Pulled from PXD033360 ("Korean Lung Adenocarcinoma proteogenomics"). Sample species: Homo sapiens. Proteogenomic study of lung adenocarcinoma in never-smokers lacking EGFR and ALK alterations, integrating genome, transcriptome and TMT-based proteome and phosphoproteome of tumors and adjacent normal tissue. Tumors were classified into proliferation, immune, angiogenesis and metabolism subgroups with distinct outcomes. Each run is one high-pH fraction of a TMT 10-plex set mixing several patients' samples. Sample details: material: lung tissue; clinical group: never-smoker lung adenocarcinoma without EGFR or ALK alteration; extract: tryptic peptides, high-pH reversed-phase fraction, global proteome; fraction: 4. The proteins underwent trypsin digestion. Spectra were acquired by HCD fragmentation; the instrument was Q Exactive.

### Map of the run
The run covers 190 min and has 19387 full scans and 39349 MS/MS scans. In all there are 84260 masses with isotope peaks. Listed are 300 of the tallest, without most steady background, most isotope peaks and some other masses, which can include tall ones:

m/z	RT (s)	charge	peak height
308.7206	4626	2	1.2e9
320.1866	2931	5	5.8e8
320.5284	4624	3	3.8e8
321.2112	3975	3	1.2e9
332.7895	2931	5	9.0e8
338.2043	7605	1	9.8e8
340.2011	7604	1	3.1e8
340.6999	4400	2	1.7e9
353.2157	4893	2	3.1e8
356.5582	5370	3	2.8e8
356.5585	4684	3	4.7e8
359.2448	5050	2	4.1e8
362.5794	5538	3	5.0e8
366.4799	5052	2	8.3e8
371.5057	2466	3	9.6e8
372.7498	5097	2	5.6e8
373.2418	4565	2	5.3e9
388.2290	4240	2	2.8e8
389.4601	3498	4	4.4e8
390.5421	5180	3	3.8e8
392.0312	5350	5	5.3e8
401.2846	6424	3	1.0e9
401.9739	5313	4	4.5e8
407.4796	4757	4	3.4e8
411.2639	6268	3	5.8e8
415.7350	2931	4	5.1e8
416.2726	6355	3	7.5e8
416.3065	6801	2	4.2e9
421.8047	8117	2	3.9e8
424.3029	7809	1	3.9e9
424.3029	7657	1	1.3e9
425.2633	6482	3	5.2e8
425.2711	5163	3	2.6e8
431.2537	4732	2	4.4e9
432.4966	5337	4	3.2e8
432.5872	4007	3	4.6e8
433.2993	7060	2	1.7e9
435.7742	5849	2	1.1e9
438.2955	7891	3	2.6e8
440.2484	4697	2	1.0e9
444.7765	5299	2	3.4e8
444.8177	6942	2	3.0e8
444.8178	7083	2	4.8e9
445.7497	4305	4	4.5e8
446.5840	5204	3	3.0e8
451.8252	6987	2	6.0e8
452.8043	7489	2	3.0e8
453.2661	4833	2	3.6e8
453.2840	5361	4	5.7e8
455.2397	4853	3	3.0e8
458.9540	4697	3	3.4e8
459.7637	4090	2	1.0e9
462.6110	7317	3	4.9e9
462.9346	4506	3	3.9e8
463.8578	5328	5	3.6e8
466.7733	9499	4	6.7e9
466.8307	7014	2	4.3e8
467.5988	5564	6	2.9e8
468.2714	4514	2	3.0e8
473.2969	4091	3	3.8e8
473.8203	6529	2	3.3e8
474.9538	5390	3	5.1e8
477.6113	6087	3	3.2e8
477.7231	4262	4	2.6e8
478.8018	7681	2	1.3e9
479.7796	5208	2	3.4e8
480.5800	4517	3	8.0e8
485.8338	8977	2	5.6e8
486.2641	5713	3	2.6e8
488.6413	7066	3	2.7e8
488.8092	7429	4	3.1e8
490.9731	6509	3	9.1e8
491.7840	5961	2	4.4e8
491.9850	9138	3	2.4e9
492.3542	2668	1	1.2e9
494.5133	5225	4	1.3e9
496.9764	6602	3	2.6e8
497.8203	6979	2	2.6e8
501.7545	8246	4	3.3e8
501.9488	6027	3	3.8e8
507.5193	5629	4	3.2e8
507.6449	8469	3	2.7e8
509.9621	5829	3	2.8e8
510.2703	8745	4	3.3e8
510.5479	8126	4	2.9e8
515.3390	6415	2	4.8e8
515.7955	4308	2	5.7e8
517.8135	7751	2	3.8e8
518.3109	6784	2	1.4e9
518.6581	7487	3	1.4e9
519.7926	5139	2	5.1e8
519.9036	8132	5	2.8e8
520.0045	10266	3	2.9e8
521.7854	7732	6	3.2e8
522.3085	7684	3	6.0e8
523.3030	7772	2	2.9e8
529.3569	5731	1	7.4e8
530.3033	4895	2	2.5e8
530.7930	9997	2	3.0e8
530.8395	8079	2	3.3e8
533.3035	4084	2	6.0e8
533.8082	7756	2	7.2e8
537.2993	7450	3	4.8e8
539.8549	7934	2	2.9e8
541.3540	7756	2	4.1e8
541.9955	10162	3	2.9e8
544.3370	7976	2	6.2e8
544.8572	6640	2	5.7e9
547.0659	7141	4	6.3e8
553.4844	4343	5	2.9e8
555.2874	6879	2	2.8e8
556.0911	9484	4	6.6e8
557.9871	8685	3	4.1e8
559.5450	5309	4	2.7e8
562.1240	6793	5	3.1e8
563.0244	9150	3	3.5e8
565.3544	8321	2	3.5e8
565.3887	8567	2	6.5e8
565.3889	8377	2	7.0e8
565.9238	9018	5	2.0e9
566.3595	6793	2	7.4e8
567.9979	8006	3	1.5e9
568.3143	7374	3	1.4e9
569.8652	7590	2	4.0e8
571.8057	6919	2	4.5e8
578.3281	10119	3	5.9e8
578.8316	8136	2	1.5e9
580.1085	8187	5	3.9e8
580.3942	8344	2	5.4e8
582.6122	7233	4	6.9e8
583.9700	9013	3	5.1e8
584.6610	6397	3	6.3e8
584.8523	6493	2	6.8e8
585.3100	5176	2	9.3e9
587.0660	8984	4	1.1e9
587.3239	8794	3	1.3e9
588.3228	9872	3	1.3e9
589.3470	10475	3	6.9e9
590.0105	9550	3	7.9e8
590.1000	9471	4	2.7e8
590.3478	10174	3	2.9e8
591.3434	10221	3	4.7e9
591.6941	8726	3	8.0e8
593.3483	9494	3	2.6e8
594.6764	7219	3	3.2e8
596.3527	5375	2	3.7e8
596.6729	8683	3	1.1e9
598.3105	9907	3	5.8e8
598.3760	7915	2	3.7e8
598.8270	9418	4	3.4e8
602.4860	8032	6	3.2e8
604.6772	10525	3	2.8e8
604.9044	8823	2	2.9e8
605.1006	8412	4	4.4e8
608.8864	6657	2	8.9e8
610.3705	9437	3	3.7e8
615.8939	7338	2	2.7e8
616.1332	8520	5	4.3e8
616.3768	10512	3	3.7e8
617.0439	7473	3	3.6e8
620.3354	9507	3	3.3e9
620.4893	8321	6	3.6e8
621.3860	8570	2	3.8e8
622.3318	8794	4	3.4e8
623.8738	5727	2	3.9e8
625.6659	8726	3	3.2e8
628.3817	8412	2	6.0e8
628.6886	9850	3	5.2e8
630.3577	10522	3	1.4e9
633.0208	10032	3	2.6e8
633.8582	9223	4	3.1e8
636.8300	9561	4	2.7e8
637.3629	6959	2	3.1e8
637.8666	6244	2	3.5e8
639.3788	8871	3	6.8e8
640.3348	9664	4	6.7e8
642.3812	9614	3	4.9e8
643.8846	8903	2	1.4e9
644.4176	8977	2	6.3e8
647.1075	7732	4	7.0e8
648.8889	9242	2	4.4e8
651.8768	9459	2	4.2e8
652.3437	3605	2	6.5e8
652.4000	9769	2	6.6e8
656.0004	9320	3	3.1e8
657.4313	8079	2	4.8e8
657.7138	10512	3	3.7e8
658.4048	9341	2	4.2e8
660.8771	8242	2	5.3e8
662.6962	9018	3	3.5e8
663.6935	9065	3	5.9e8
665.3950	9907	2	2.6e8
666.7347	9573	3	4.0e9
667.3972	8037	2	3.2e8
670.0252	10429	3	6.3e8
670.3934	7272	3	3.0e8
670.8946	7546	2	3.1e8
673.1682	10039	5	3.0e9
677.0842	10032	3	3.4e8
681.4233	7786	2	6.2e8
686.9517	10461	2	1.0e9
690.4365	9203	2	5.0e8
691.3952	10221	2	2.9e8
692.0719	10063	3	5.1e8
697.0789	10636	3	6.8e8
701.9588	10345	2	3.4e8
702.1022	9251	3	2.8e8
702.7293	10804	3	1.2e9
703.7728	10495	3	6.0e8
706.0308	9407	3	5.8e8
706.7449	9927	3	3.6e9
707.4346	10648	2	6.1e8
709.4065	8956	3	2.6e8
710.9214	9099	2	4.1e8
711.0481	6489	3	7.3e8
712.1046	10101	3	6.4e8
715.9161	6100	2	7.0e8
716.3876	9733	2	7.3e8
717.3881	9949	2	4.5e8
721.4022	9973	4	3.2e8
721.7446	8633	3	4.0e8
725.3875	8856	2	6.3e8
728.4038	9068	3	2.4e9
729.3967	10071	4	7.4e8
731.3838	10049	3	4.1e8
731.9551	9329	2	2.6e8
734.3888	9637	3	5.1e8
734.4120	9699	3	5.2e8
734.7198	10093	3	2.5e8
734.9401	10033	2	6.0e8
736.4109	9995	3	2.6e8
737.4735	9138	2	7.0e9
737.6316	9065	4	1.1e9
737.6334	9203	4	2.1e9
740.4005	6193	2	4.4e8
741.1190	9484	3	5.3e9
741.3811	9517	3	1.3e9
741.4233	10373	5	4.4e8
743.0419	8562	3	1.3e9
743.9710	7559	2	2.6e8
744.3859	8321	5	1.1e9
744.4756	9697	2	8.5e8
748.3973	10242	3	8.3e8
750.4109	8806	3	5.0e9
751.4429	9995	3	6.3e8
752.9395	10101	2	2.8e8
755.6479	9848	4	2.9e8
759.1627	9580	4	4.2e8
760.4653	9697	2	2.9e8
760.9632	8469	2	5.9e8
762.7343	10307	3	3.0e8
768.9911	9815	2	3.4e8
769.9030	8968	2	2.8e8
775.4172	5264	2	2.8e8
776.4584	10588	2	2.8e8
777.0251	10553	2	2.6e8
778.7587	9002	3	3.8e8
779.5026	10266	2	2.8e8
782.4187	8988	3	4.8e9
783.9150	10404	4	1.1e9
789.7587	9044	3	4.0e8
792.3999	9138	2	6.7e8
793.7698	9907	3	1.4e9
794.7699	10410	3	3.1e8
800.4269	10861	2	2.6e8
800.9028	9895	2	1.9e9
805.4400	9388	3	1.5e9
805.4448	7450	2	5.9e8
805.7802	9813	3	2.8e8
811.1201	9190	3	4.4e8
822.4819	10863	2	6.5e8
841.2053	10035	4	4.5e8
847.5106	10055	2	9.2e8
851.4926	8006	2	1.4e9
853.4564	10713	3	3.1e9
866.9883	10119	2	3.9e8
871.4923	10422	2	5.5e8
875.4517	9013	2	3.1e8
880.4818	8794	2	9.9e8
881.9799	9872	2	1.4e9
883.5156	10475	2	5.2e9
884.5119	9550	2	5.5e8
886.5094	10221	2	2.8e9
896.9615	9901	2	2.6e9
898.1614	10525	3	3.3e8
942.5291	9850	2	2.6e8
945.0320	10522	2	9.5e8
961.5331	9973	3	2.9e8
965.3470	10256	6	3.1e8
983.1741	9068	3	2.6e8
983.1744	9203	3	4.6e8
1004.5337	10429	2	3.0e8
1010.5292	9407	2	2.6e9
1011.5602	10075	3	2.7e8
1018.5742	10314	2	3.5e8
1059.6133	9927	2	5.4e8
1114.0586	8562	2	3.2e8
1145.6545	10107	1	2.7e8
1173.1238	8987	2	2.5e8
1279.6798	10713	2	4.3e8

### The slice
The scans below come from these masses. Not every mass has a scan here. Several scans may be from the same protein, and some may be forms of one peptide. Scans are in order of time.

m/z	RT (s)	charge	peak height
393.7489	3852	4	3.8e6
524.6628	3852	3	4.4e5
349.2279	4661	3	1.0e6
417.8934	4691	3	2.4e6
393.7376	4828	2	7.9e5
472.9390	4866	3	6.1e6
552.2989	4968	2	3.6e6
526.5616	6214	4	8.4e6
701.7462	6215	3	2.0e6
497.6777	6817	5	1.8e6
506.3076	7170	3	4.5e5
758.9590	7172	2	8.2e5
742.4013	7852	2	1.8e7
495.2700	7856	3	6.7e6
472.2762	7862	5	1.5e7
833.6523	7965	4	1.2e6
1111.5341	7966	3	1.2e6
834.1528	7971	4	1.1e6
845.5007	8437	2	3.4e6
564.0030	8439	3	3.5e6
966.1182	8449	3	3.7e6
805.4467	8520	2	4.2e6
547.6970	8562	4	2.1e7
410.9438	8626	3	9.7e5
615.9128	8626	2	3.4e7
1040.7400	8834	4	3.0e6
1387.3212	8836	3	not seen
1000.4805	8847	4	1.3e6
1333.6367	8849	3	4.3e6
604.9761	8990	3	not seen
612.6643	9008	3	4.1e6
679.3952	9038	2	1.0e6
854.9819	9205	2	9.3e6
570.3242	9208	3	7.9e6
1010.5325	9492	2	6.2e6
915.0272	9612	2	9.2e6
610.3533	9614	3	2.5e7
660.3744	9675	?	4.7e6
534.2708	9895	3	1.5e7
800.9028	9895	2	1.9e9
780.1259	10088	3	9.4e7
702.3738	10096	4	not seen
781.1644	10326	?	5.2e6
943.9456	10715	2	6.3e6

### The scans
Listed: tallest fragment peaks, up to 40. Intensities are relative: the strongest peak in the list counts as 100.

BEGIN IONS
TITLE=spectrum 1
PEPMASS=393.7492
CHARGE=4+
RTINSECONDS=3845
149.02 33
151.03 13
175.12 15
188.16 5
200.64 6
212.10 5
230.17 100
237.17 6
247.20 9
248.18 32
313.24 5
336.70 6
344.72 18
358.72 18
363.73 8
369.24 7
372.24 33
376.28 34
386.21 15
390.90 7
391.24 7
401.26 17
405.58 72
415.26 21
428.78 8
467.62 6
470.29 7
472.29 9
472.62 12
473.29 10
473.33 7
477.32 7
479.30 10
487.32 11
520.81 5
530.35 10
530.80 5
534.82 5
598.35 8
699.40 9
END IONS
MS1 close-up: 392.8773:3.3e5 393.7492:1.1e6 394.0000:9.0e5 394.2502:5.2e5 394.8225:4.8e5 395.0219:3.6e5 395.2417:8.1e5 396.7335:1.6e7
Peptide: (+229.16)-RTQTLPNRK(+229.16)
Confidence in the match: 0.99
Fragment annotation: tag ion (230.17), b4(2+) (358.72), y4-17(2+) (363.73), y4(2+) (372.24), y1 (376.28), b5(2+) (415.26), y5(2+) (428.78), b2-17 (470.29), y6(2+) (479.30), b2 (487.32), b7(2+) (520.81), y7-17(2+) (534.82), b3-17 (598.35), b4-17 (699.40)

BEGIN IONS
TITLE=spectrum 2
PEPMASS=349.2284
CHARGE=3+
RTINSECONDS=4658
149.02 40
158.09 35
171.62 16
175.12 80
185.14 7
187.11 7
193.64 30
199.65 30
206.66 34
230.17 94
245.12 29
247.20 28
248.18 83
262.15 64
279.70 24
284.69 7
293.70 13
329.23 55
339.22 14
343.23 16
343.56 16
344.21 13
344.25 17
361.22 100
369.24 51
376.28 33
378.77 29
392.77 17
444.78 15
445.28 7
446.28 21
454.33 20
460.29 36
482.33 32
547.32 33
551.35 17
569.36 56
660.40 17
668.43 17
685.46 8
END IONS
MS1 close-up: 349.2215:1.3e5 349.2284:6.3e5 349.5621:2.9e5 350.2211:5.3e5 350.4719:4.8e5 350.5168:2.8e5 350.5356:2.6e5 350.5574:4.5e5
Peptide: (+229.16)-RLSVVSR
Confidence in the match: 0.99
Fragment annotation: y1-17 (158.09), y1 (175.12), int. SV (187.11), b1(2+) (193.64), tag ion (230.17), y2-17 (245.12), y2 (262.15), b3-18(2+) (284.69), b3(2+) (293.70), b4(2+) (343.23), y3 (361.22), b5(2+) (392.77), y4 (460.29), b2-17 (482.33), y5 (547.32), b3-17 (569.36), y6 (660.40), b4-17 (668.43), b4 (685.46)

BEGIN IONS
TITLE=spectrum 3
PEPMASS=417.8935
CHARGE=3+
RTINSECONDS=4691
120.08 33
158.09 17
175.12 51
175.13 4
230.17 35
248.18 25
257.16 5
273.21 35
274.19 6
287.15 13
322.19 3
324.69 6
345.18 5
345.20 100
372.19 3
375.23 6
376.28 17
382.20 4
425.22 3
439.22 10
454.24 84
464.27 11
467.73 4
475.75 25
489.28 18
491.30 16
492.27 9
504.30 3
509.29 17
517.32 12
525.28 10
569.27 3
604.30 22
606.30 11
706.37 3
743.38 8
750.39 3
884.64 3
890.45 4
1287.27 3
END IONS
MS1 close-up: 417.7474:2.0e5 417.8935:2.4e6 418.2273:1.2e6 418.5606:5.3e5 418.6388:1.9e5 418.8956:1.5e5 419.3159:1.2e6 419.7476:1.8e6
Peptide: (+229.16)-DFRDNTVR
Confidence in the match: 0.99
Fragment annotation: immonium F (120.08), y1-17 (158.09), y1 (175.12), tag ion (230.17), y2-17 (257.16), y2 (274.19), b3(2+) (324.69), b1 (345.20), y6-17(2+) (372.19), y3 (375.23), b4(2+) (382.20), b5(2+) (439.22), y7(2+) (454.24), a2 (464.27), y4 (489.28), b2 (492.27), y5 (604.30), y6-17 (743.38), y7-17 (890.45)

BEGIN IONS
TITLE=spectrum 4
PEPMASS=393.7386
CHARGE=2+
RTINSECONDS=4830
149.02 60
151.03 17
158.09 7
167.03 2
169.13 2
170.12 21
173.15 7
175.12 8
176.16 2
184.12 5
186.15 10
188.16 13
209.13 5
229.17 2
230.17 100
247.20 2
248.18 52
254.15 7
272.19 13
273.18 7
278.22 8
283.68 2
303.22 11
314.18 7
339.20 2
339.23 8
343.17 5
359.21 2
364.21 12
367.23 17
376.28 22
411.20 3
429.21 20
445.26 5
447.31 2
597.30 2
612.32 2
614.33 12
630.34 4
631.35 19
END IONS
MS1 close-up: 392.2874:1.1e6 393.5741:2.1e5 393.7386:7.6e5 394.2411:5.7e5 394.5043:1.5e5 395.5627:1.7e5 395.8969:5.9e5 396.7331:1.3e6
Peptide: no peptide assigned

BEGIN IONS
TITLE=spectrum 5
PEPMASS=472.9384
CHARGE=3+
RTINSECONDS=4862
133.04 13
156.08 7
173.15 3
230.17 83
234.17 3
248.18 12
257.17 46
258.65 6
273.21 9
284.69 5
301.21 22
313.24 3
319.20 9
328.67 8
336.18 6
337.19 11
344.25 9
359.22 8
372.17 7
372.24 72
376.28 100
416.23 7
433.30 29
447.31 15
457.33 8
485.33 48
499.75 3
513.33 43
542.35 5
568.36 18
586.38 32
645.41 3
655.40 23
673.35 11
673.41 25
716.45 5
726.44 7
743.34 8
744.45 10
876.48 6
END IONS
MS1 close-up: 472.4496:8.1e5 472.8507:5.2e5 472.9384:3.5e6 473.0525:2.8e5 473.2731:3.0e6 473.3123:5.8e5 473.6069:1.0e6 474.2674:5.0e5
Peptide: (+229.16)-AAITSAC(+57.02)HK(+229.16)
Confidence in the match: 0.99
Fragment annotation: immonium C(cam) (133.04), tag ion (230.17), y2(2+) (257.17), a1 (273.21), b1 (301.21), y3-17(2+) (328.67), y3(2+) (337.19), a2 (344.25), b2 (372.24), y1 (376.28), a3 (457.33), b3 (485.33), y2 (513.33), b4-18 (568.36), b4 (586.38), a5 (645.41), b5-18 (655.40), b5 (673.41), a6 (716.45), b6-18 (726.44), b6 (744.45)

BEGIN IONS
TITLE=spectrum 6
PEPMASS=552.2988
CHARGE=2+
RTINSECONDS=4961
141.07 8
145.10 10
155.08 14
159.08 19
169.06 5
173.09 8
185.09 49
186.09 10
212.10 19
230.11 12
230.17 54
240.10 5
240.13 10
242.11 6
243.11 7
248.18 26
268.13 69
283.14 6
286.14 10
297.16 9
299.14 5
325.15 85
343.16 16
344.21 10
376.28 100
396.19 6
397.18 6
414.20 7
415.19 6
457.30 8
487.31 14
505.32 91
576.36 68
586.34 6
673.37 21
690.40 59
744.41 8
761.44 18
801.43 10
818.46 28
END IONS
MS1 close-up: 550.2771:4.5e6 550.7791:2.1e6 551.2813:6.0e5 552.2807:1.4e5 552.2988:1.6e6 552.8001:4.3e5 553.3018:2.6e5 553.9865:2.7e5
Peptide: (+42.01)-AATGANAEK(+229.16)
Confidence in the match: 0.99
Fragment annotation: int. TG-18 (141.07), int. AT-28 (145.10), int. AT-18 (155.08), int. TG (159.08), int. AT (173.09), b2 (185.09), int. AN (186.09), int. ATG-18 (212.10), int. ATG (230.11), tag ion (230.17), int. GAN (243.11), b3-18 (268.13), b3 (286.14), b4-18 (325.15), b4 (343.16), y1 (376.28), b5-18 (396.19), b5 (414.20), y2-18 (487.31), y2 (505.32), y3 (576.36), y4-17 (673.37), y4 (690.40), y5-17 (744.41), y5 (761.44), y6-17 (801.43), y6 (818.46)

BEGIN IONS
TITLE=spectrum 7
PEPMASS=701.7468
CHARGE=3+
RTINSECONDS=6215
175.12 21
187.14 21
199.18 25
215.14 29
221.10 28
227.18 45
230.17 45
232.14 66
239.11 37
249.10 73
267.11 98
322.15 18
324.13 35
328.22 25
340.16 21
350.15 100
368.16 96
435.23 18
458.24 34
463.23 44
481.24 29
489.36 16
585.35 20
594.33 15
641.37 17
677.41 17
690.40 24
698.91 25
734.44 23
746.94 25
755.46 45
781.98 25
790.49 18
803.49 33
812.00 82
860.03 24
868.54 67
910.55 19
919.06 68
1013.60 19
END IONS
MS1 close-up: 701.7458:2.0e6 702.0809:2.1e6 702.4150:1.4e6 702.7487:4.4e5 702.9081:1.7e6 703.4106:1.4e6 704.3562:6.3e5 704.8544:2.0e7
Peptide: (+42.01)-SHTILLVQPTK(+229.16)RPEGR
Confidence in the match: 0.99
Fragment annotation: y1 (175.12), int. TI-28 (187.14), int. IL-28 (199.18), int. TI (215.14), int. IL (227.18), tag ion (230.17), y2 (232.14), a2 (239.11), b2-18 (249.10), b2 (267.11), int. TIL (328.22), a3 (340.16), b3-18 (350.15), b3 (368.16), y4 (458.24), b4-18 (463.23), b4 (481.24), y8(2+) (585.35), b5 (594.33), y10-17(2+) (690.40), y10(2+) (698.91), y11-17(2+) (746.94), y11(2+) (755.46), y12-17(2+) (803.49), y12(2+) (812.00), y13-17(2+) (860.03), y13(2+) (868.54), y14-17(2+) (910.55), y14(2+) (919.06)

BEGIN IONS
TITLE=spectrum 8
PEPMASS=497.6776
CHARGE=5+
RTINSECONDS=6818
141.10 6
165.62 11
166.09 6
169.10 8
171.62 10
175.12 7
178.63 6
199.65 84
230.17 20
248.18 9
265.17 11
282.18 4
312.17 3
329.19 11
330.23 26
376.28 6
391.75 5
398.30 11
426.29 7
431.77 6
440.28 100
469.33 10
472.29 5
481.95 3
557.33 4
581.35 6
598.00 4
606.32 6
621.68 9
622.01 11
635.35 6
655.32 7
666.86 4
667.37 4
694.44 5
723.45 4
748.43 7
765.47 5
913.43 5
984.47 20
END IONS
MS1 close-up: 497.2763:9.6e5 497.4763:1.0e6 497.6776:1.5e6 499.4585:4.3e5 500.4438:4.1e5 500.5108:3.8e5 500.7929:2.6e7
Peptide: (+229.16)-M(+15.99)IMATNRPDTLDPALLRPGR with an M+1 precursor
Confidence in the match: 0.40
Next best: (+229.16)-MIM(+15.99)ATNRPDTLDPALLRPGR with an M+1 precursor 0.30
Fragment annotation for the first candidate: y1 (175.12), tag ion (230.17), int. PAL (282.18), y3-17 (312.17), y3 (329.19), y7(2+) (391.75), b2-64 (426.29), y8-17(2+) (431.77), y8(2+) (440.28), b3-64 (557.33), y5-17 (581.35), y16(3+) (598.00), y17(3+) (621.68), y17(3+) M+1 (622.01), y6-17 (694.44), y7-17 (765.47)

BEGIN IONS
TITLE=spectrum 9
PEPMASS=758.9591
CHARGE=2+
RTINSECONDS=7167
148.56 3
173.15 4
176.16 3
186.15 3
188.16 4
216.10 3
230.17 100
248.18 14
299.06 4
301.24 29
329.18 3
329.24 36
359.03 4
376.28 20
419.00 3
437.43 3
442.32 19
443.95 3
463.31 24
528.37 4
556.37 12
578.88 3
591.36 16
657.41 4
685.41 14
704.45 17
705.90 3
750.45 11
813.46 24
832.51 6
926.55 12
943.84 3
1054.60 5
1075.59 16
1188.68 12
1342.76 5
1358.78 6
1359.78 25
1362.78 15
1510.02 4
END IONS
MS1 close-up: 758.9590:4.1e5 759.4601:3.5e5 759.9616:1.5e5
Peptide: (+229.16)-VLNEQLQSK(+229.16)
Confidence in the match: 0.99
Fragment annotation: int. QS (216.10), tag ion (230.17), a1 (301.24), b1 (329.24), y1 (376.28), b2 (442.32), y2 (463.31), a3 (528.37), b3 (556.37), y3 (591.36), a4 (657.41), b4 (685.41), y4 (704.45), p-17(2+) (750.45), b5 (813.46), y5 (832.51), b6 (926.55), b7 (1054.60), y7 (1075.59), y8 (1188.68)

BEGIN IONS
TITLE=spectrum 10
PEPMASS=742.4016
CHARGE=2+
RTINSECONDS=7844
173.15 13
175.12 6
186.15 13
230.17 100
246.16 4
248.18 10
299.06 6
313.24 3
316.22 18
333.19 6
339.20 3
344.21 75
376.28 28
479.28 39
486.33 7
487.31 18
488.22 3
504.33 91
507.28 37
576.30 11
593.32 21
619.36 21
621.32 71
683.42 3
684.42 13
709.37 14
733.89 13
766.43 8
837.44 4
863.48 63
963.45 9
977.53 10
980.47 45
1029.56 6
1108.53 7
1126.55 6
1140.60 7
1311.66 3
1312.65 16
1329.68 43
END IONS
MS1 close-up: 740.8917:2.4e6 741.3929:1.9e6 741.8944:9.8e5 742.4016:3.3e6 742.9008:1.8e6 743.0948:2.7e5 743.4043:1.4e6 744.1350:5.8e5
Peptide: (+229.16)-NYNPFDQK(+229.16)
Confidence in the match: 0.99
Fragment annotation: tag ion (230.17), a1 (316.22), b1 (344.21), y1 (376.28), a2 (479.28), y2-18 (486.33), y2-17 (487.31), int. PFDQ (488.22), y2 (504.33), b2 (507.28), a3 (593.32), y3 (619.36), b3 (621.32), p-17(2+) (733.89), y4 (766.43), y5 (863.48), b6-17 (963.45), y6 (977.53), b6 (980.47), b7 (1108.53), y7 (1140.60)

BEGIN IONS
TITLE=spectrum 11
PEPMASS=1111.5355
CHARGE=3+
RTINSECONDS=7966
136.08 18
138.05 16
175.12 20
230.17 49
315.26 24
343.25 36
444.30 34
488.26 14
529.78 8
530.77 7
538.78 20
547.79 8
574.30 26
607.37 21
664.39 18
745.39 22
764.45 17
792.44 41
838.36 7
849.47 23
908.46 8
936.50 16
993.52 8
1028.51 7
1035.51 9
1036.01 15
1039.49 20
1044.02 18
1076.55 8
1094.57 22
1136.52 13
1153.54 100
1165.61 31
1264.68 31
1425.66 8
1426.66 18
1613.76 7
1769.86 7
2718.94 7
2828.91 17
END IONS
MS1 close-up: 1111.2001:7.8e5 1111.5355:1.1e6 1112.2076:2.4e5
Peptide: (+229.16)-ITYGQGSGTAVYNNNM(+15.99)YVNMYNTGNIAR with an M+1 precursor
Confidence in the match: 0.90
Fragment annotation: immonium Y (136.08), y1 (175.12), tag ion (230.17), a1 (315.26), b1 (343.25), b2 (444.30), b3 (607.37), b4 (664.39), y7 (745.39), a5 (764.45), b5 (792.44), b6 (849.47), y8 (908.46), b7 (936.50), b8 (993.52), y9 (1039.49), b9 (1094.57), y10-17 (1136.52), y10 (1153.54), b10 (1165.61), b11 (1264.68), b15 (1769.86)

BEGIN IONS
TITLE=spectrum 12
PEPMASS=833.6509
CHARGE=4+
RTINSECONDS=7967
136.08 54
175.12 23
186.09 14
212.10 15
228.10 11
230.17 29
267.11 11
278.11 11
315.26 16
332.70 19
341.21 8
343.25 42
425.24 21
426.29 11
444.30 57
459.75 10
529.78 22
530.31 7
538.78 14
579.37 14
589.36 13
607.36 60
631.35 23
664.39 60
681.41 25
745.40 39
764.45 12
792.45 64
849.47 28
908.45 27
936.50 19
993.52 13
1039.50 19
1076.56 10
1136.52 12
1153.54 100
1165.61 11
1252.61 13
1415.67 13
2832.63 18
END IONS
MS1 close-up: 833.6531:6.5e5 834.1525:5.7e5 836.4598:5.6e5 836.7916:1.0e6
Peptide: (+229.16)-ITYGQGSGTAVYNNNM(+15.99)YVNMYNTGNIAR
Confidence in the match: 0.99
Fragment annotation: immonium Y (136.08), y1 (175.12), int. GQ (186.09), tag ion (230.17), int. YN (278.11), a1 (315.26), b1 (343.25), b2-18 (426.29), b2 (444.30), y5 (530.31), a3 (579.37), b3-18 (589.36), b3 (607.36), y6 (631.35), b4 (664.39), y7 (745.40), a5 (764.45), b5 (792.45), b6 (849.47), y8 (908.45), b7 (936.50), b8 (993.52), y9 (1039.50), b9-18 (1076.56), y10-17 (1136.52), y10 (1153.54), b10 (1165.61), y11 (1252.61), y12 (1415.67)

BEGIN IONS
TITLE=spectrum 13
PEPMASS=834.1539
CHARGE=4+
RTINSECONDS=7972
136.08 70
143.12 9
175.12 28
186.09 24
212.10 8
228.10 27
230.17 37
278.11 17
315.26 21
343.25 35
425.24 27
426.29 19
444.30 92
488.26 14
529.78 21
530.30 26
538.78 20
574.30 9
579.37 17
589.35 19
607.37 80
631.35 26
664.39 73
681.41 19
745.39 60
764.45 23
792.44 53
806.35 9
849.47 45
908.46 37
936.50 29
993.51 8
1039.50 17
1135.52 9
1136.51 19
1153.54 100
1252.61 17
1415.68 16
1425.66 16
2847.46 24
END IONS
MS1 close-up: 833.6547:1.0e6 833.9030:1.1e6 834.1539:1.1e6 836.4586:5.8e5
Peptide: (+229.16)-ITYGQGSGTAVYNNNM(+15.99)YVNMYNTGNIAR with an M+2 precursor
Confidence in the match: 0.80
Fragment annotation: immonium Y (136.08), y1 (175.12), int. GQ (186.09), tag ion (230.17), int. YN (278.11), a1 (315.26), b1 (343.25), b2-18 (426.29), b2 (444.30), y5 (530.30), a3 (579.37), b3-18 (589.35), b3 (607.37), y6 (631.35), b4 (664.39), y7 (745.39), a5 (764.45), b5 (792.44), b6 (849.47), y8 (908.46), b7 (936.50), b8 (993.51), y9 (1039.50), y10-17 (1136.51), y10 (1153.54), y11 (1252.61), y12 (1415.68)

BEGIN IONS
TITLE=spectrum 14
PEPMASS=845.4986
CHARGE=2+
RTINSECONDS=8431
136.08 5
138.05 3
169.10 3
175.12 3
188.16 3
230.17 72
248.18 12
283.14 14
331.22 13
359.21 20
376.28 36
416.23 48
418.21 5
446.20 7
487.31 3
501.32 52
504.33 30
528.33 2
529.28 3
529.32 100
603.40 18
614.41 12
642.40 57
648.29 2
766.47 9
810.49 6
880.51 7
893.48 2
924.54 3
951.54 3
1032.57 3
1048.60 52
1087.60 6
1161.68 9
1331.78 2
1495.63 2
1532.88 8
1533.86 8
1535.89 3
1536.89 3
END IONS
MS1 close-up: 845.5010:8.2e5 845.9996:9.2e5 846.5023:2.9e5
Peptide: (+229.16)-EGIIPANYVQK(+229.16)
Confidence in the match: 0.99
Fragment annotation: immonium Y (136.08), int. PA (169.10), tag ion (230.17), int. PAN (283.14), a1 (331.22), b1 (359.21), y1 (376.28), b2 (416.23), int. PANY (446.20), y2-17 (487.31), a3 (501.32), y2 (504.33), b3 (529.32), y3 (603.40), a4 (614.41), b4 (642.40), y4 (766.47), b6 (810.49), y5 (880.51), b7 (924.54), y6 (951.54), y7 (1048.60), b8 (1087.60), y8 (1161.68), y10 (1331.78)

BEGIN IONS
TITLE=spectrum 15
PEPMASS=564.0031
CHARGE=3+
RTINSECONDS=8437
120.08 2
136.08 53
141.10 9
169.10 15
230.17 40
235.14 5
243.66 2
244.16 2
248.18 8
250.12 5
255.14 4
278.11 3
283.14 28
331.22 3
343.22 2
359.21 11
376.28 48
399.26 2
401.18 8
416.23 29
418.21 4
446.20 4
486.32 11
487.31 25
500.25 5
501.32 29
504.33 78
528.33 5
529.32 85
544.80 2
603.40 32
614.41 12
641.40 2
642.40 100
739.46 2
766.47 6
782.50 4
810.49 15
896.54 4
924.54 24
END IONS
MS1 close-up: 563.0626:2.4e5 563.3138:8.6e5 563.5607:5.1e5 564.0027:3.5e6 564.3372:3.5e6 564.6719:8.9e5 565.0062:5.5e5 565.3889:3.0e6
The same neutral mass as scan 14, at another charge and at about the same time. The peaks in common include scan 14's b3, b4, b6, b7, y1, y2, y3 and y4.
Peptide: (+229.16)-EGIIPANYVQK(+229.16)
Confidence in the match: 0.99
Fragment annotation: immonium Y (136.08), int. PA-28 (141.10), int. PA (169.10), tag ion (230.17), y2-17(2+) (244.16), int. NY-28 (250.12), int. NY (278.11), int. PAN (283.14), a1 (331.22), b1 (359.21), y1 (376.28), b2 (416.23), int. PANY (446.20), y2-18 (486.32), y2-17 (487.31), a3 (501.32), y2 (504.33), b3 (529.32), y3 (603.40), a4 (614.41), b4 (642.40), b5 (739.46), y4 (766.47), a6 (782.50), b6 (810.49), a7 (896.54), b7 (924.54)

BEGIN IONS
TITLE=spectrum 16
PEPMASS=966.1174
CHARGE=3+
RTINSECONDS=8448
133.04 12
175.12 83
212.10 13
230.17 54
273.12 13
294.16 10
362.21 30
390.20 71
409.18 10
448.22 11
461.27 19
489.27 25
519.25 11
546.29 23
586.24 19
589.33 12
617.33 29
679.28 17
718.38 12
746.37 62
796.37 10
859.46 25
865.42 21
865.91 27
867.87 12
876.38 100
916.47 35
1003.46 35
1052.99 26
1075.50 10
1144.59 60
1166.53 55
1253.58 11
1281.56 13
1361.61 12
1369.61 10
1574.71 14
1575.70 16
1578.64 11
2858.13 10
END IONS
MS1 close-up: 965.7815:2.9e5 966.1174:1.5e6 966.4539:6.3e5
Peptide: (+229.16)-C(+57.02)VGAELGLDC(+57.02)PGRDYPNIC(+57.02)AGTDR with an M+1 precursor
Confidence in the match: 0.99
Fragment annotation: immonium C(cam) (133.04), y1 (175.12), int. PN (212.10), tag ion (230.17), y2-17 (273.12), a1 (362.21), b1 (390.20), y4 (448.22), a2 (461.27), b2 (489.27), y5 (519.25), b3 (546.29), a4 (589.33), b4 (617.33), y6 (679.28), a5 (718.38), b5 (746.37), y14(2+) (796.37), b6 (859.46), b14(2+) (865.42), b14(2+) M+1 (865.91), y15-17(2+) (867.87), y15(2+) (876.38), b7 (916.47), y9 (1003.46), y19(2+) (1075.50), b9 (1144.59), y10 (1166.53), y23(2+) (1253.58), y11 (1281.56), y14-17 (1574.71)

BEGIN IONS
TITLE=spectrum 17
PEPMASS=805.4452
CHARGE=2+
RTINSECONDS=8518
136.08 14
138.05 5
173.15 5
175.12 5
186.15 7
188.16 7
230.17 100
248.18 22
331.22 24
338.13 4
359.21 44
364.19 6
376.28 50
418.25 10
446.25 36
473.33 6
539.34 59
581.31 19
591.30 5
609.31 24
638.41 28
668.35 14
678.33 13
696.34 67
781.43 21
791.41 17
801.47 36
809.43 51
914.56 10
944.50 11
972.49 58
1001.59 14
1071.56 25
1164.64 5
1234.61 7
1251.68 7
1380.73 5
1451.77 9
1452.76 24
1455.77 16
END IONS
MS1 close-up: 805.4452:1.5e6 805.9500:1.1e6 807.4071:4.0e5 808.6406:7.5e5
Peptide: (+229.16)-ESYSIYVYK(+229.16)
Confidence in the match: 0.99
Fragment annotation: immonium Y (136.08), tag ion (230.17), a1 (331.22), int. SYS (338.13), b1 (359.21), int. YSI (364.19), y1 (376.28), a2 (418.25), b2 (446.25), y2 (539.34), a3 (581.31), b3-18 (591.30), b3 (609.31), y3 (638.41), a4 (668.35), b4-18 (678.33), b4 (696.34), a5 (781.43), b5-18 (791.41), y4 (801.47), b5 (809.43), y5 (914.56), a6 (944.50), b6 (972.49), y6 (1001.59), b7 (1071.56), y7 (1164.64), b8 (1234.61), y8 (1251.68)

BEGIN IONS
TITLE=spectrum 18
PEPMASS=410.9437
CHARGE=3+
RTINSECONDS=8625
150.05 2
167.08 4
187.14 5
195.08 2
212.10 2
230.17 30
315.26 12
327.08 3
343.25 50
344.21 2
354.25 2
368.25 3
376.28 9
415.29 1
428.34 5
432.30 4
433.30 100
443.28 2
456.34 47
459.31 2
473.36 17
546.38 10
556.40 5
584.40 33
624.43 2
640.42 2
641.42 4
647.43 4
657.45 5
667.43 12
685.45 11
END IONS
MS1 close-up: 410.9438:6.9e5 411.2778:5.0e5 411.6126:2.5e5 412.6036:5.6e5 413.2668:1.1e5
Peptide: (+229.16)-LLQTIGK(+229.16)
Confidence in the match: 0.99
Fragment annotation: tag ion (230.17), a1 (315.26), b1 (343.25), y1 (376.28), y2-18 (415.29), a2 (428.34), y2 (433.30), b2 (456.34), y3 (546.38), a3 (556.40), b3 (584.40), y4 (647.43), a4 (657.45), b4-18 (667.43), b4 (685.45)

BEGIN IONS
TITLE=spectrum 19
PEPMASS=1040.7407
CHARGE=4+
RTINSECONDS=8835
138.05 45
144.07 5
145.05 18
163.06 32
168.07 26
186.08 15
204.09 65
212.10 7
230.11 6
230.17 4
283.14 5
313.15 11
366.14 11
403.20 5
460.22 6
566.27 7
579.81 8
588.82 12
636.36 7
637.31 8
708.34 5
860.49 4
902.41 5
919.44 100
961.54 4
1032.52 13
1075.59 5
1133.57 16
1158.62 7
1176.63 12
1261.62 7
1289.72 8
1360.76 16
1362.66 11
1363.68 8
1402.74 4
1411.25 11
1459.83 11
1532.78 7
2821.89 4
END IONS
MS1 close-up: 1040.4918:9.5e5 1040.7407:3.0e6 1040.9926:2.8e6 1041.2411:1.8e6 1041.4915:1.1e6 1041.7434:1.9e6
Peptide: none found

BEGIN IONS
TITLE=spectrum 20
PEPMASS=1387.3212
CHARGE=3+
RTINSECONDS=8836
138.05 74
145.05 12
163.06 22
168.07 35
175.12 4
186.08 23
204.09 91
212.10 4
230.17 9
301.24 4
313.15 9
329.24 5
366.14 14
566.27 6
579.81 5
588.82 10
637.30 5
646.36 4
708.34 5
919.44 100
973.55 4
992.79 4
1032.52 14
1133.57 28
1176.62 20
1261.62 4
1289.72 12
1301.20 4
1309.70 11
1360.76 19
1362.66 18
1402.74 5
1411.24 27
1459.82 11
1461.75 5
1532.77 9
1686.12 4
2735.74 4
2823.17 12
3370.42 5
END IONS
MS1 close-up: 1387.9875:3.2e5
Peptide: (+229.16)-VN(+1540.53)LTTNTIAVTQTLPNAAYNNR with an M+1 precursor
Confidence in the match: 0.90
Fragment annotation: ox HexNAc fragment (138.05), ox HexNAc-2H2O (168.07), y1 (175.12), ox HexNAc-H2O (186.08), ox HexNAc (204.09), int. PN (212.10), tag ion (230.17), a1 (301.24), b1 (329.24), ox HexHexNAc (366.14), y4 (566.27), y5 (637.30), y6 (708.34), y8 (919.44), b7 (973.55), y9 (1032.52), y10 (1133.57), y11 (1261.62), Y0(2+) (1309.70), Y1(2+) (1411.24), y13 (1461.75), y14 (1532.77)

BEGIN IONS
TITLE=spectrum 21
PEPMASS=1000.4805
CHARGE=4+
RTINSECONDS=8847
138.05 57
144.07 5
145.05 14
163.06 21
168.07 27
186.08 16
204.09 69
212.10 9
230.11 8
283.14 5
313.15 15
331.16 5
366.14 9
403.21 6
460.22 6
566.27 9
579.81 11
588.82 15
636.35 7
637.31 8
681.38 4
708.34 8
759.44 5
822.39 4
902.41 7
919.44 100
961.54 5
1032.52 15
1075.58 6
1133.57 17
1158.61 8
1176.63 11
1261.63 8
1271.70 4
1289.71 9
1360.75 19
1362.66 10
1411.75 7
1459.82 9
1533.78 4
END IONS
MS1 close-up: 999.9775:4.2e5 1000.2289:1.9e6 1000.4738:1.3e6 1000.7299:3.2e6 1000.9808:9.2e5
Peptide: unassigned

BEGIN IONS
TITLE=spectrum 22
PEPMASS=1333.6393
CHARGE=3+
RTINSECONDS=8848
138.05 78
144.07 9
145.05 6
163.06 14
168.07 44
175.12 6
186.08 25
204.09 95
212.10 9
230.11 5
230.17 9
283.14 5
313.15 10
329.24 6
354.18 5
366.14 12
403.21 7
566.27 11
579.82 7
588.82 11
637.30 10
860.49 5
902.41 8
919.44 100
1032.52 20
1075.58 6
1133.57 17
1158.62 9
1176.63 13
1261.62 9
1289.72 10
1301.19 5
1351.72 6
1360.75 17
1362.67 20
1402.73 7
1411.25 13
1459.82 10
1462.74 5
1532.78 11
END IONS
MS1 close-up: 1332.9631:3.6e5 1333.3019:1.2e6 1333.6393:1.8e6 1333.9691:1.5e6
Peptide: not identified

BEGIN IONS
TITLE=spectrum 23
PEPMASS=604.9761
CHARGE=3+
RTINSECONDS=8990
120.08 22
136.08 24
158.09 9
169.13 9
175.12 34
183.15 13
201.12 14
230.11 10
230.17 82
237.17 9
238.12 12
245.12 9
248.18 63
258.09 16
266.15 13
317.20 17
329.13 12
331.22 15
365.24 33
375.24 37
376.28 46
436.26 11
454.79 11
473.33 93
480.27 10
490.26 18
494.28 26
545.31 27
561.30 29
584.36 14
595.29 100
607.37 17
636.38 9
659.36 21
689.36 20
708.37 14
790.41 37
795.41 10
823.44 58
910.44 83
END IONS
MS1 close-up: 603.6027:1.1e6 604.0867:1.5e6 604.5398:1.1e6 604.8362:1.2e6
Peptide: (+229.16)-SYDLSDITQADLSR
Confidence in the match: 0.99
Fragment annotation: immonium Y (136.08), y1-17 (158.09), y1 (175.12), int. LS (201.12), int. TQ (230.11), tag ion (230.17), y2-17 (245.12), b1 (317.20), y3 (375.24), b2 (480.27), y4 (490.26), y5 (561.30), b3 (595.29), y6 (689.36), y7 (790.41), b5 (795.41), b6 (910.44)

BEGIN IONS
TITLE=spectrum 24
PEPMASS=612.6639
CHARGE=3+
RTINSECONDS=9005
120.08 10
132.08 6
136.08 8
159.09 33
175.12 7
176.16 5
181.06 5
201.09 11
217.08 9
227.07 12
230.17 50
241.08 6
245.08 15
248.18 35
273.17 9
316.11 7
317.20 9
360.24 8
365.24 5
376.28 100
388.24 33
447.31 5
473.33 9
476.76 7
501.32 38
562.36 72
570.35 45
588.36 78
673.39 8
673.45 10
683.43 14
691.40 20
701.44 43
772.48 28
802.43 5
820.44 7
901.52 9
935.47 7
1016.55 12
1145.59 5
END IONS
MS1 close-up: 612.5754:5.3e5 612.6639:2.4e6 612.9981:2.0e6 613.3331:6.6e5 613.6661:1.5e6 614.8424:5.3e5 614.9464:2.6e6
Peptide: (+229.16)-SAISIAEDEEWK(+229.16)
Confidence in the match: 0.50
Next best: (+229.16)-SAISLAEDEEWK(+229.16) 0.50
Fragment annotation for the first candidate: immonium W (159.09), int. AE (201.09), int. ED-28 (217.08), int. ED-18 (227.07), tag ion (230.17), int. ED (245.08), y2-17(2+) (273.17), int. AED (316.11), b1 (317.20), a2 (360.24), y1 (376.28), b2 (388.24), a3 (473.33), b3 (501.32), y2 (562.36), b4-18 (570.35), b4 (588.36), y3-18 (673.39), a5 (673.45), b5-18 (683.43), y3 (691.40), b5 (701.44), b6 (772.48), y4-18 (802.43), y4 (820.44), b7 (901.52), y5 (935.47), b8 (1016.55), b9 (1145.59)

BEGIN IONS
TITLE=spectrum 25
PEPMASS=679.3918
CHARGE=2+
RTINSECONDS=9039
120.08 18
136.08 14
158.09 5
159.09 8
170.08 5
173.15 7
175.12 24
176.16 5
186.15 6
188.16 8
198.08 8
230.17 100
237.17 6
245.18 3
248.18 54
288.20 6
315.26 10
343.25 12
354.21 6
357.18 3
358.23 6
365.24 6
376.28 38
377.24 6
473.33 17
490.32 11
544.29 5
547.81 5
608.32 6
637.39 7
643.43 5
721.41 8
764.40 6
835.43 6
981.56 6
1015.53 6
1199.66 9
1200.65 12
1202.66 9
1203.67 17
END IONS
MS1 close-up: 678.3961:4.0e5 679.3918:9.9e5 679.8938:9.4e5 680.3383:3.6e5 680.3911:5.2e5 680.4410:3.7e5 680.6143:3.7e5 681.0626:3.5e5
Peptide: (+229.16)-LC(+57.02)NFAFK(+229.16)
Confidence in the match: 0.80
Next best: (+229.16)-FSSGLFNK(+229.16) 0.10
Fragment annotation for the first candidate: immonium F (120.08), tag ion (230.17), a1 (315.26), b1 (343.25), y1 (376.28), b4 (764.40), b5 (835.43), y6 (1015.53)

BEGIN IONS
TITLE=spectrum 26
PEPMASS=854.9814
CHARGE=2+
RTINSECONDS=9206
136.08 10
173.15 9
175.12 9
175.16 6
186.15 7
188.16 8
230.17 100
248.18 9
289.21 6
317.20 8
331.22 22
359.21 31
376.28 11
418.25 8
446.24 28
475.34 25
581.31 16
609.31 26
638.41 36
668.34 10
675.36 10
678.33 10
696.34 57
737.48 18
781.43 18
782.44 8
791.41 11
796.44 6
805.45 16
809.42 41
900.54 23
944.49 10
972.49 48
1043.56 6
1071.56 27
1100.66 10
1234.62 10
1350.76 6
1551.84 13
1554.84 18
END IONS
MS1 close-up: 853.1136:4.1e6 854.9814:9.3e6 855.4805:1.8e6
Relative to scan 17, the neutral mass is about 99.07 Da heavier. Shared peaks include that scan's b1, b2, b3, b4, b5, b6, b7 and b8. Moved by the same mass: scan 17's y1 to 475.34 (y2 here), y2 to 638.41 (y3 here), y3 to 737.48 (y4 here), y4 to 900.54 (y5 here), y6 to 1100.66 (y7 here).
Peptide: (+229.16)-ESYSIYVYK(+229.16)V
Confidence in the match: 0.99
Fragment annotation: immonium Y (136.08), tag ion (230.17), a1 (331.22), b1 (359.21), a2 (418.25), b2 (446.24), y2 (475.34), a3 (581.31), b3 (609.31), y3 (638.41), a4 (668.34), b4-18 (678.33), b4 (696.34), y4 (737.48), a5 (781.43), b5-18 (791.41), b9(2+) (796.44), b5 (809.42), y5 (900.54), a6 (944.49), b6 (972.49), a7 (1043.56), b7 (1071.56), y7 (1100.66), b8 (1234.62), y9 (1350.76)

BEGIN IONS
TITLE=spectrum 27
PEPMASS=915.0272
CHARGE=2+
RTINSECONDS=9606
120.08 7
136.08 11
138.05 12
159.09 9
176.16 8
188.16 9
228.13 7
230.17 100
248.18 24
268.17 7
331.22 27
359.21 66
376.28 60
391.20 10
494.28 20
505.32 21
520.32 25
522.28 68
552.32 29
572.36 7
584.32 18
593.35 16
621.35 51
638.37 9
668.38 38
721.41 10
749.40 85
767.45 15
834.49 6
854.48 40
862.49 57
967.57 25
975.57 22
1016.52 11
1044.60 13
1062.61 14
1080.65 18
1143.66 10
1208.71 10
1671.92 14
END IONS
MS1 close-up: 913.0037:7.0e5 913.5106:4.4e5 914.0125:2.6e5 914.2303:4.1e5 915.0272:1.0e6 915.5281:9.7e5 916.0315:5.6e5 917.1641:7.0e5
Peptide: (+229.16)-EYVQLISVYEK(+229.16)
Confidence in the match: 0.99
Fragment annotation: immonium Y (136.08), int. VQ (228.13), tag ion (230.17), a1 (331.22), b1 (359.21), y1 (376.28), int. YVQ (391.20), a2 (494.28), y2 (505.32), b2 (522.28), a3 (593.35), b3 (621.35), y3 (668.38), a4 (721.41), b4 (749.40), y4 (767.45), a5 (834.49), y5 (854.48), b5 (862.49), y6 (967.57), b6 (975.57), b7-18 (1044.60), b7 (1062.61), y7 (1080.65), b8-18 (1143.66), y8 (1208.71)

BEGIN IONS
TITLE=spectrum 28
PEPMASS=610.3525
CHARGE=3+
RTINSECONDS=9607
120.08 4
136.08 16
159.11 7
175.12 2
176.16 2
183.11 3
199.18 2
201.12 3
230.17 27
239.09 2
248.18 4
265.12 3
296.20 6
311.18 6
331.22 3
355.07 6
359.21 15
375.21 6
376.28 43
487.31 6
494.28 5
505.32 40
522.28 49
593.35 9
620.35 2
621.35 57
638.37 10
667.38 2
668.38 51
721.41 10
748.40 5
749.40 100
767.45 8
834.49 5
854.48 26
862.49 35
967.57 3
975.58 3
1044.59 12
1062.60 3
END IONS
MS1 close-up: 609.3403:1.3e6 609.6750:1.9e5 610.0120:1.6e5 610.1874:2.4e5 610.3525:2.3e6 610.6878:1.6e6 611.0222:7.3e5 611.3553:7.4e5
The same neutral mass as scan 27, at another charge and at about the same time. Shared peaks include scan 27's b6, b7, y1, y2, y3, y4, y5 and y6.
Peptide: (+229.16)-EYVQLISVYEK(+229.16)
Confidence in the match: 0.99
Fragment annotation: immonium Y (136.08), int. IS-18 (183.11), int. IS (201.12), tag ion (230.17), a1 (331.22), b1 (359.21), y1 (376.28), y2-18 (487.31), a2 (494.28), y2 (505.32), b2 (522.28), a3 (593.35), b3 (621.35), y3 (668.38), a4 (721.41), b4 (749.40), y4 (767.45), a5 (834.49), y5 (854.48), b5 (862.49), y6 (967.57), b6 (975.58), b7-18 (1044.59), b7 (1062.60)

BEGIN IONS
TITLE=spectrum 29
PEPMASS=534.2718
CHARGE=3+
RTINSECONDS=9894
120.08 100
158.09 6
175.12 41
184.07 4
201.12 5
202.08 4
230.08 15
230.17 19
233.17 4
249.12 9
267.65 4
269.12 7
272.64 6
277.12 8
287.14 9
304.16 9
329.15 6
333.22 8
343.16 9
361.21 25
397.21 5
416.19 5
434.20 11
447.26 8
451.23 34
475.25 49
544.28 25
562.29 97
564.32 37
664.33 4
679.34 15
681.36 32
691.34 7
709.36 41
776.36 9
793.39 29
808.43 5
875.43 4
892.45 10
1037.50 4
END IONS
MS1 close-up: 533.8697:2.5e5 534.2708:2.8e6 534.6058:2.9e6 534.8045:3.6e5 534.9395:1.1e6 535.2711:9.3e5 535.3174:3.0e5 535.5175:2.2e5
Peptide: (+229.16)-MNSFVNDIFER
Confidence in the match: 0.99
Fragment annotation: immonium F (120.08), y1-17 (158.09), y1 (175.12), int. NS-18 (184.07), int. NS (202.08), int. ND (230.08), tag ion (230.17), int. FE-28 (249.12), int. FE (277.12), y2-17 (287.14), y2 (304.16), int. VND (329.15), a1 (333.22), int. NDI (343.16), b1 (361.21), y3-17 (434.20), a2 (447.26), y3 (451.23), b2 (475.25), b3-18 (544.28), b3 (562.29), y4 (564.32), y5 (679.34), a4 (681.36), b4-18 (691.34), b4 (709.36), y6-17 (776.36), y6 (793.39), b5 (808.43), y7-17 (875.43), y7 (892.45), b7 (1037.50)

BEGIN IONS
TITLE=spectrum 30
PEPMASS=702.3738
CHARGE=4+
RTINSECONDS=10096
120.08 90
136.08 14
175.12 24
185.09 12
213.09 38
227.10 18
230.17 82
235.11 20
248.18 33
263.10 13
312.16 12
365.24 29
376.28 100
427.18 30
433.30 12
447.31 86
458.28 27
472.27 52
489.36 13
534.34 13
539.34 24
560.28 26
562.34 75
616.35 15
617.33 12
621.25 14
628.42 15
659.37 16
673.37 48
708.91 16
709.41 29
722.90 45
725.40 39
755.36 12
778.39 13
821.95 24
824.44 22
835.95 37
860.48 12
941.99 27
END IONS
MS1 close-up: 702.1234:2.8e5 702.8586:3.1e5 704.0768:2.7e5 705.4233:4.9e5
Peptide: (+229.16)-LDNEFDRLIVPEPDVDFDAK(+229.16) with an M+1 precursor
Confidence in the match: 0.99
Fragment annotation: immonium F (120.08), int. PD-28 (185.09), int. PD (213.09), int. PE (227.10), tag ion (230.17), int. FD-28 (235.11), int. FD (263.10), int. PDV (312.16), y1 (376.28), int. PDVD (427.18), y2 (447.31), b2 (458.28), b7(2+) (560.28), y3 (562.34), b9(2+) (673.37), y4 (709.41), b10(2+) (722.90), y5 (824.44), b12(2+) (835.95), b14(2+) (941.99)

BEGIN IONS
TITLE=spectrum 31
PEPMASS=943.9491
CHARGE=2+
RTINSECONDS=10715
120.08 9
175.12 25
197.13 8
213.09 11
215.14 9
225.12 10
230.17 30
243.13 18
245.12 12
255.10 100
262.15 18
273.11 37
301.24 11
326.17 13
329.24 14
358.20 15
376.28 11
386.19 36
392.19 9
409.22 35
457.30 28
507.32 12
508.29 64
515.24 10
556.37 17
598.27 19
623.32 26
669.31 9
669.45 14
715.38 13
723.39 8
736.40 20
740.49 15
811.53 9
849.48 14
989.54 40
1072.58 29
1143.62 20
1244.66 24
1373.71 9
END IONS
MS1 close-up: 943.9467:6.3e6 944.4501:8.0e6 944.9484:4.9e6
Peptide: (+42.01)-TELETAM(+15.99)GM(+15.99)IIDVFSR
Confidence in the match: 0.99
Fragment annotation: immonium F (120.08), y1 (175.12), int. EL-28 (215.14), int. EL-18 (225.12), int. EL (243.13), y2-17 (245.12), b2-18 (255.10), y2 (262.15), b2 (273.11), a3 (358.20), b3 (386.19), y3-17 (392.19), y3 (409.22), y4 (508.29), b4 (515.24), b5-18 (598.27), y5 (623.32), b6-18 (669.31), y6 (736.40), y7 (849.48), y9-64 (989.54)

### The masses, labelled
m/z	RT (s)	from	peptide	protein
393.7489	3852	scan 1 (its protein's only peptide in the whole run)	(+229.16)-RTQTLPNRK(+229.16)	ARHGAP25 (rests on one peptide)
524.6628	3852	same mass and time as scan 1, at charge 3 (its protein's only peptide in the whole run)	(+229.16)-RTQTLPNRK(+229.16)	ARHGAP25 (rests on one peptide)
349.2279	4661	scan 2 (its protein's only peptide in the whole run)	(+229.16)-RLSVVSR	RBM45 (rests on one peptide)
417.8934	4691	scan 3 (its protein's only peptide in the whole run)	(+229.16)-DFRDNTVR	FBXO7 (rests on one peptide)
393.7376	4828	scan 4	unassigned	-
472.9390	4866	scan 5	(+229.16)-AAITSAC(+57.02)HK(+229.16)	S100P
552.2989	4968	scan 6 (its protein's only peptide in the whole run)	(+42.01)-AATGANAEK(+229.16)	UPP1 (rests on one peptide)
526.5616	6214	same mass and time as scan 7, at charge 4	(+42.01)-SHTILLVQPTK(+229.16)RPEGR	ERH
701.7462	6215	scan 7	(+42.01)-SHTILLVQPTK(+229.16)RPEGR	ERH
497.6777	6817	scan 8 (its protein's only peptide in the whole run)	(+229.16)-M(+15.99)IMATNRPDTLDPALLRPGR with an M+1 precursor (only a guess)	PSMC6, if the peptide is right (rests on one peptide)
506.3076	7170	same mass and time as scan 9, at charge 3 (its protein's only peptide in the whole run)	(+229.16)-VLNEQLQSK(+229.16)	AZI2 (rests on one peptide)
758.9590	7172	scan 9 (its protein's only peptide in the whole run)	(+229.16)-VLNEQLQSK(+229.16)	AZI2 (rests on one peptide)
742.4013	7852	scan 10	(+229.16)-NYNPFDQK(+229.16)	OLFM4
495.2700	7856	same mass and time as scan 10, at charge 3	(+229.16)-NYNPFDQK(+229.16)	OLFM4
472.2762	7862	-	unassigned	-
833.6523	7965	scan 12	(+229.16)-ITYGQGSGTAVYNNNM(+15.99)YVNMYNTGNIAR	OLFM4
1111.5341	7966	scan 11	(+229.16)-ITYGQGSGTAVYNNNM(+15.99)YVNMYNTGNIAR with an M+1 precursor	OLFM4
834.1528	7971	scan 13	(+229.16)-ITYGQGSGTAVYNNNM(+15.99)YVNMYNTGNIAR with an M+2 precursor (uncertain)	OLFM4, if the peptide is right
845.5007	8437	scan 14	(+229.16)-EGIIPANYVQK(+229.16)	CSK
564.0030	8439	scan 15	(+229.16)-EGIIPANYVQK(+229.16)	CSK
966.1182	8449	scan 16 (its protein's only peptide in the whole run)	(+229.16)-C(+57.02)VGAELGLDC(+57.02)PGRDYPNIC(+57.02)AGTDR with an M+1 precursor	UPP1 (rests on one peptide)
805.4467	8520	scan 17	(+229.16)-ESYSIYVYK(+229.16)	H2BC17 (or a close relative)
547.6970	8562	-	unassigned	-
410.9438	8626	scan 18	(+229.16)-LLQTIGK(+229.16)	CSK
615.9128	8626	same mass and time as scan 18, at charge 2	(+229.16)-LLQTIGK(+229.16)	CSK
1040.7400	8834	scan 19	unassigned	-
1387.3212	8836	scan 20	(+229.16)-VN(+1540.53)LTTNTIAVTQTLPNAAYNNR with an M+1 precursor	OLFM4
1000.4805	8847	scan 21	unassigned	-
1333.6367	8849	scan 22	unassigned	-
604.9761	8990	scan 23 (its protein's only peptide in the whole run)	(+229.16)-SYDLSDITQADLSR	LRCH4 (rests on one peptide)
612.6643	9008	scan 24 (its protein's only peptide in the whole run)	(+229.16)-SAISIAEDEEWK(+229.16) (I or L uncertain)	CYP3A5 (or a close relative) (rests on one peptide)
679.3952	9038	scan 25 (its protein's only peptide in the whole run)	(+229.16)-LC(+57.02)NFAFK(+229.16) (uncertain)	HIVEP2, if the peptide is right (rests on one peptide)
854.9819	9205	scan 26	(+229.16)-ESYSIYVYK(+229.16)V	H2BC17 (or a close relative)
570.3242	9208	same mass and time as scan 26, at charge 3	(+229.16)-ESYSIYVYK(+229.16)V	H2BC17 (or a close relative)
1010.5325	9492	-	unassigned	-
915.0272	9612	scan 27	(+229.16)-EYVQLISVYEK(+229.16)	OLFM4
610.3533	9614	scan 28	(+229.16)-EYVQLISVYEK(+229.16)	OLFM4
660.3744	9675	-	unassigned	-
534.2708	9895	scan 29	(+229.16)-MNSFVNDIFER	H2BC17 (or a close relative)
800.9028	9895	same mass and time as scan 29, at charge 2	(+229.16)-MNSFVNDIFER	H2BC17 (or a close relative)
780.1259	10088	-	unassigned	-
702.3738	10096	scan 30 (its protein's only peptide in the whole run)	(+229.16)-LDNEFDRLIVPEPDVDFDAK(+229.16) with an M+1 precursor	EMILIN2 (rests on one peptide)
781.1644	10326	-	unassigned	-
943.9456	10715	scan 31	(+42.01)-TELETAM(+15.99)GM(+15.99)IIDVFSR	S100P

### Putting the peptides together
- Scans 5 and 31: 2 peptides of Protein S100-P (S100P, P25815). These scans cover residues 2-17 and 79-87 of its 95 residues.
- Scans 6 and 16: 2 peptides of Uridine phosphorylase 1 (UPP1, Q16831). These scans cover residues 2-10 and 71-94 of its 310 residues.
- Scans 10, 11, 12, 20, 27 and 28: 4 peptides of Olfactomedin-4 (OLFM4, Q6UX06). These scans cover residues 122-132, 323-372 and 482-489 of its 510 residues. Scan 13 may belong here too.
- Scans 14, 15 and 18: 2 peptides of Tyrosine-protein kinase CSK (CSK, P41240). These scans cover residues 57-67 and 197-203 of its 450 residues.
- Scans 17, 26 and 29: 3 peptides of Histone H2B type 1-O (H2BC17, P23527). These scans cover residues 36-45 and 63-73 of its 126 residues. Each could also come from a close relative.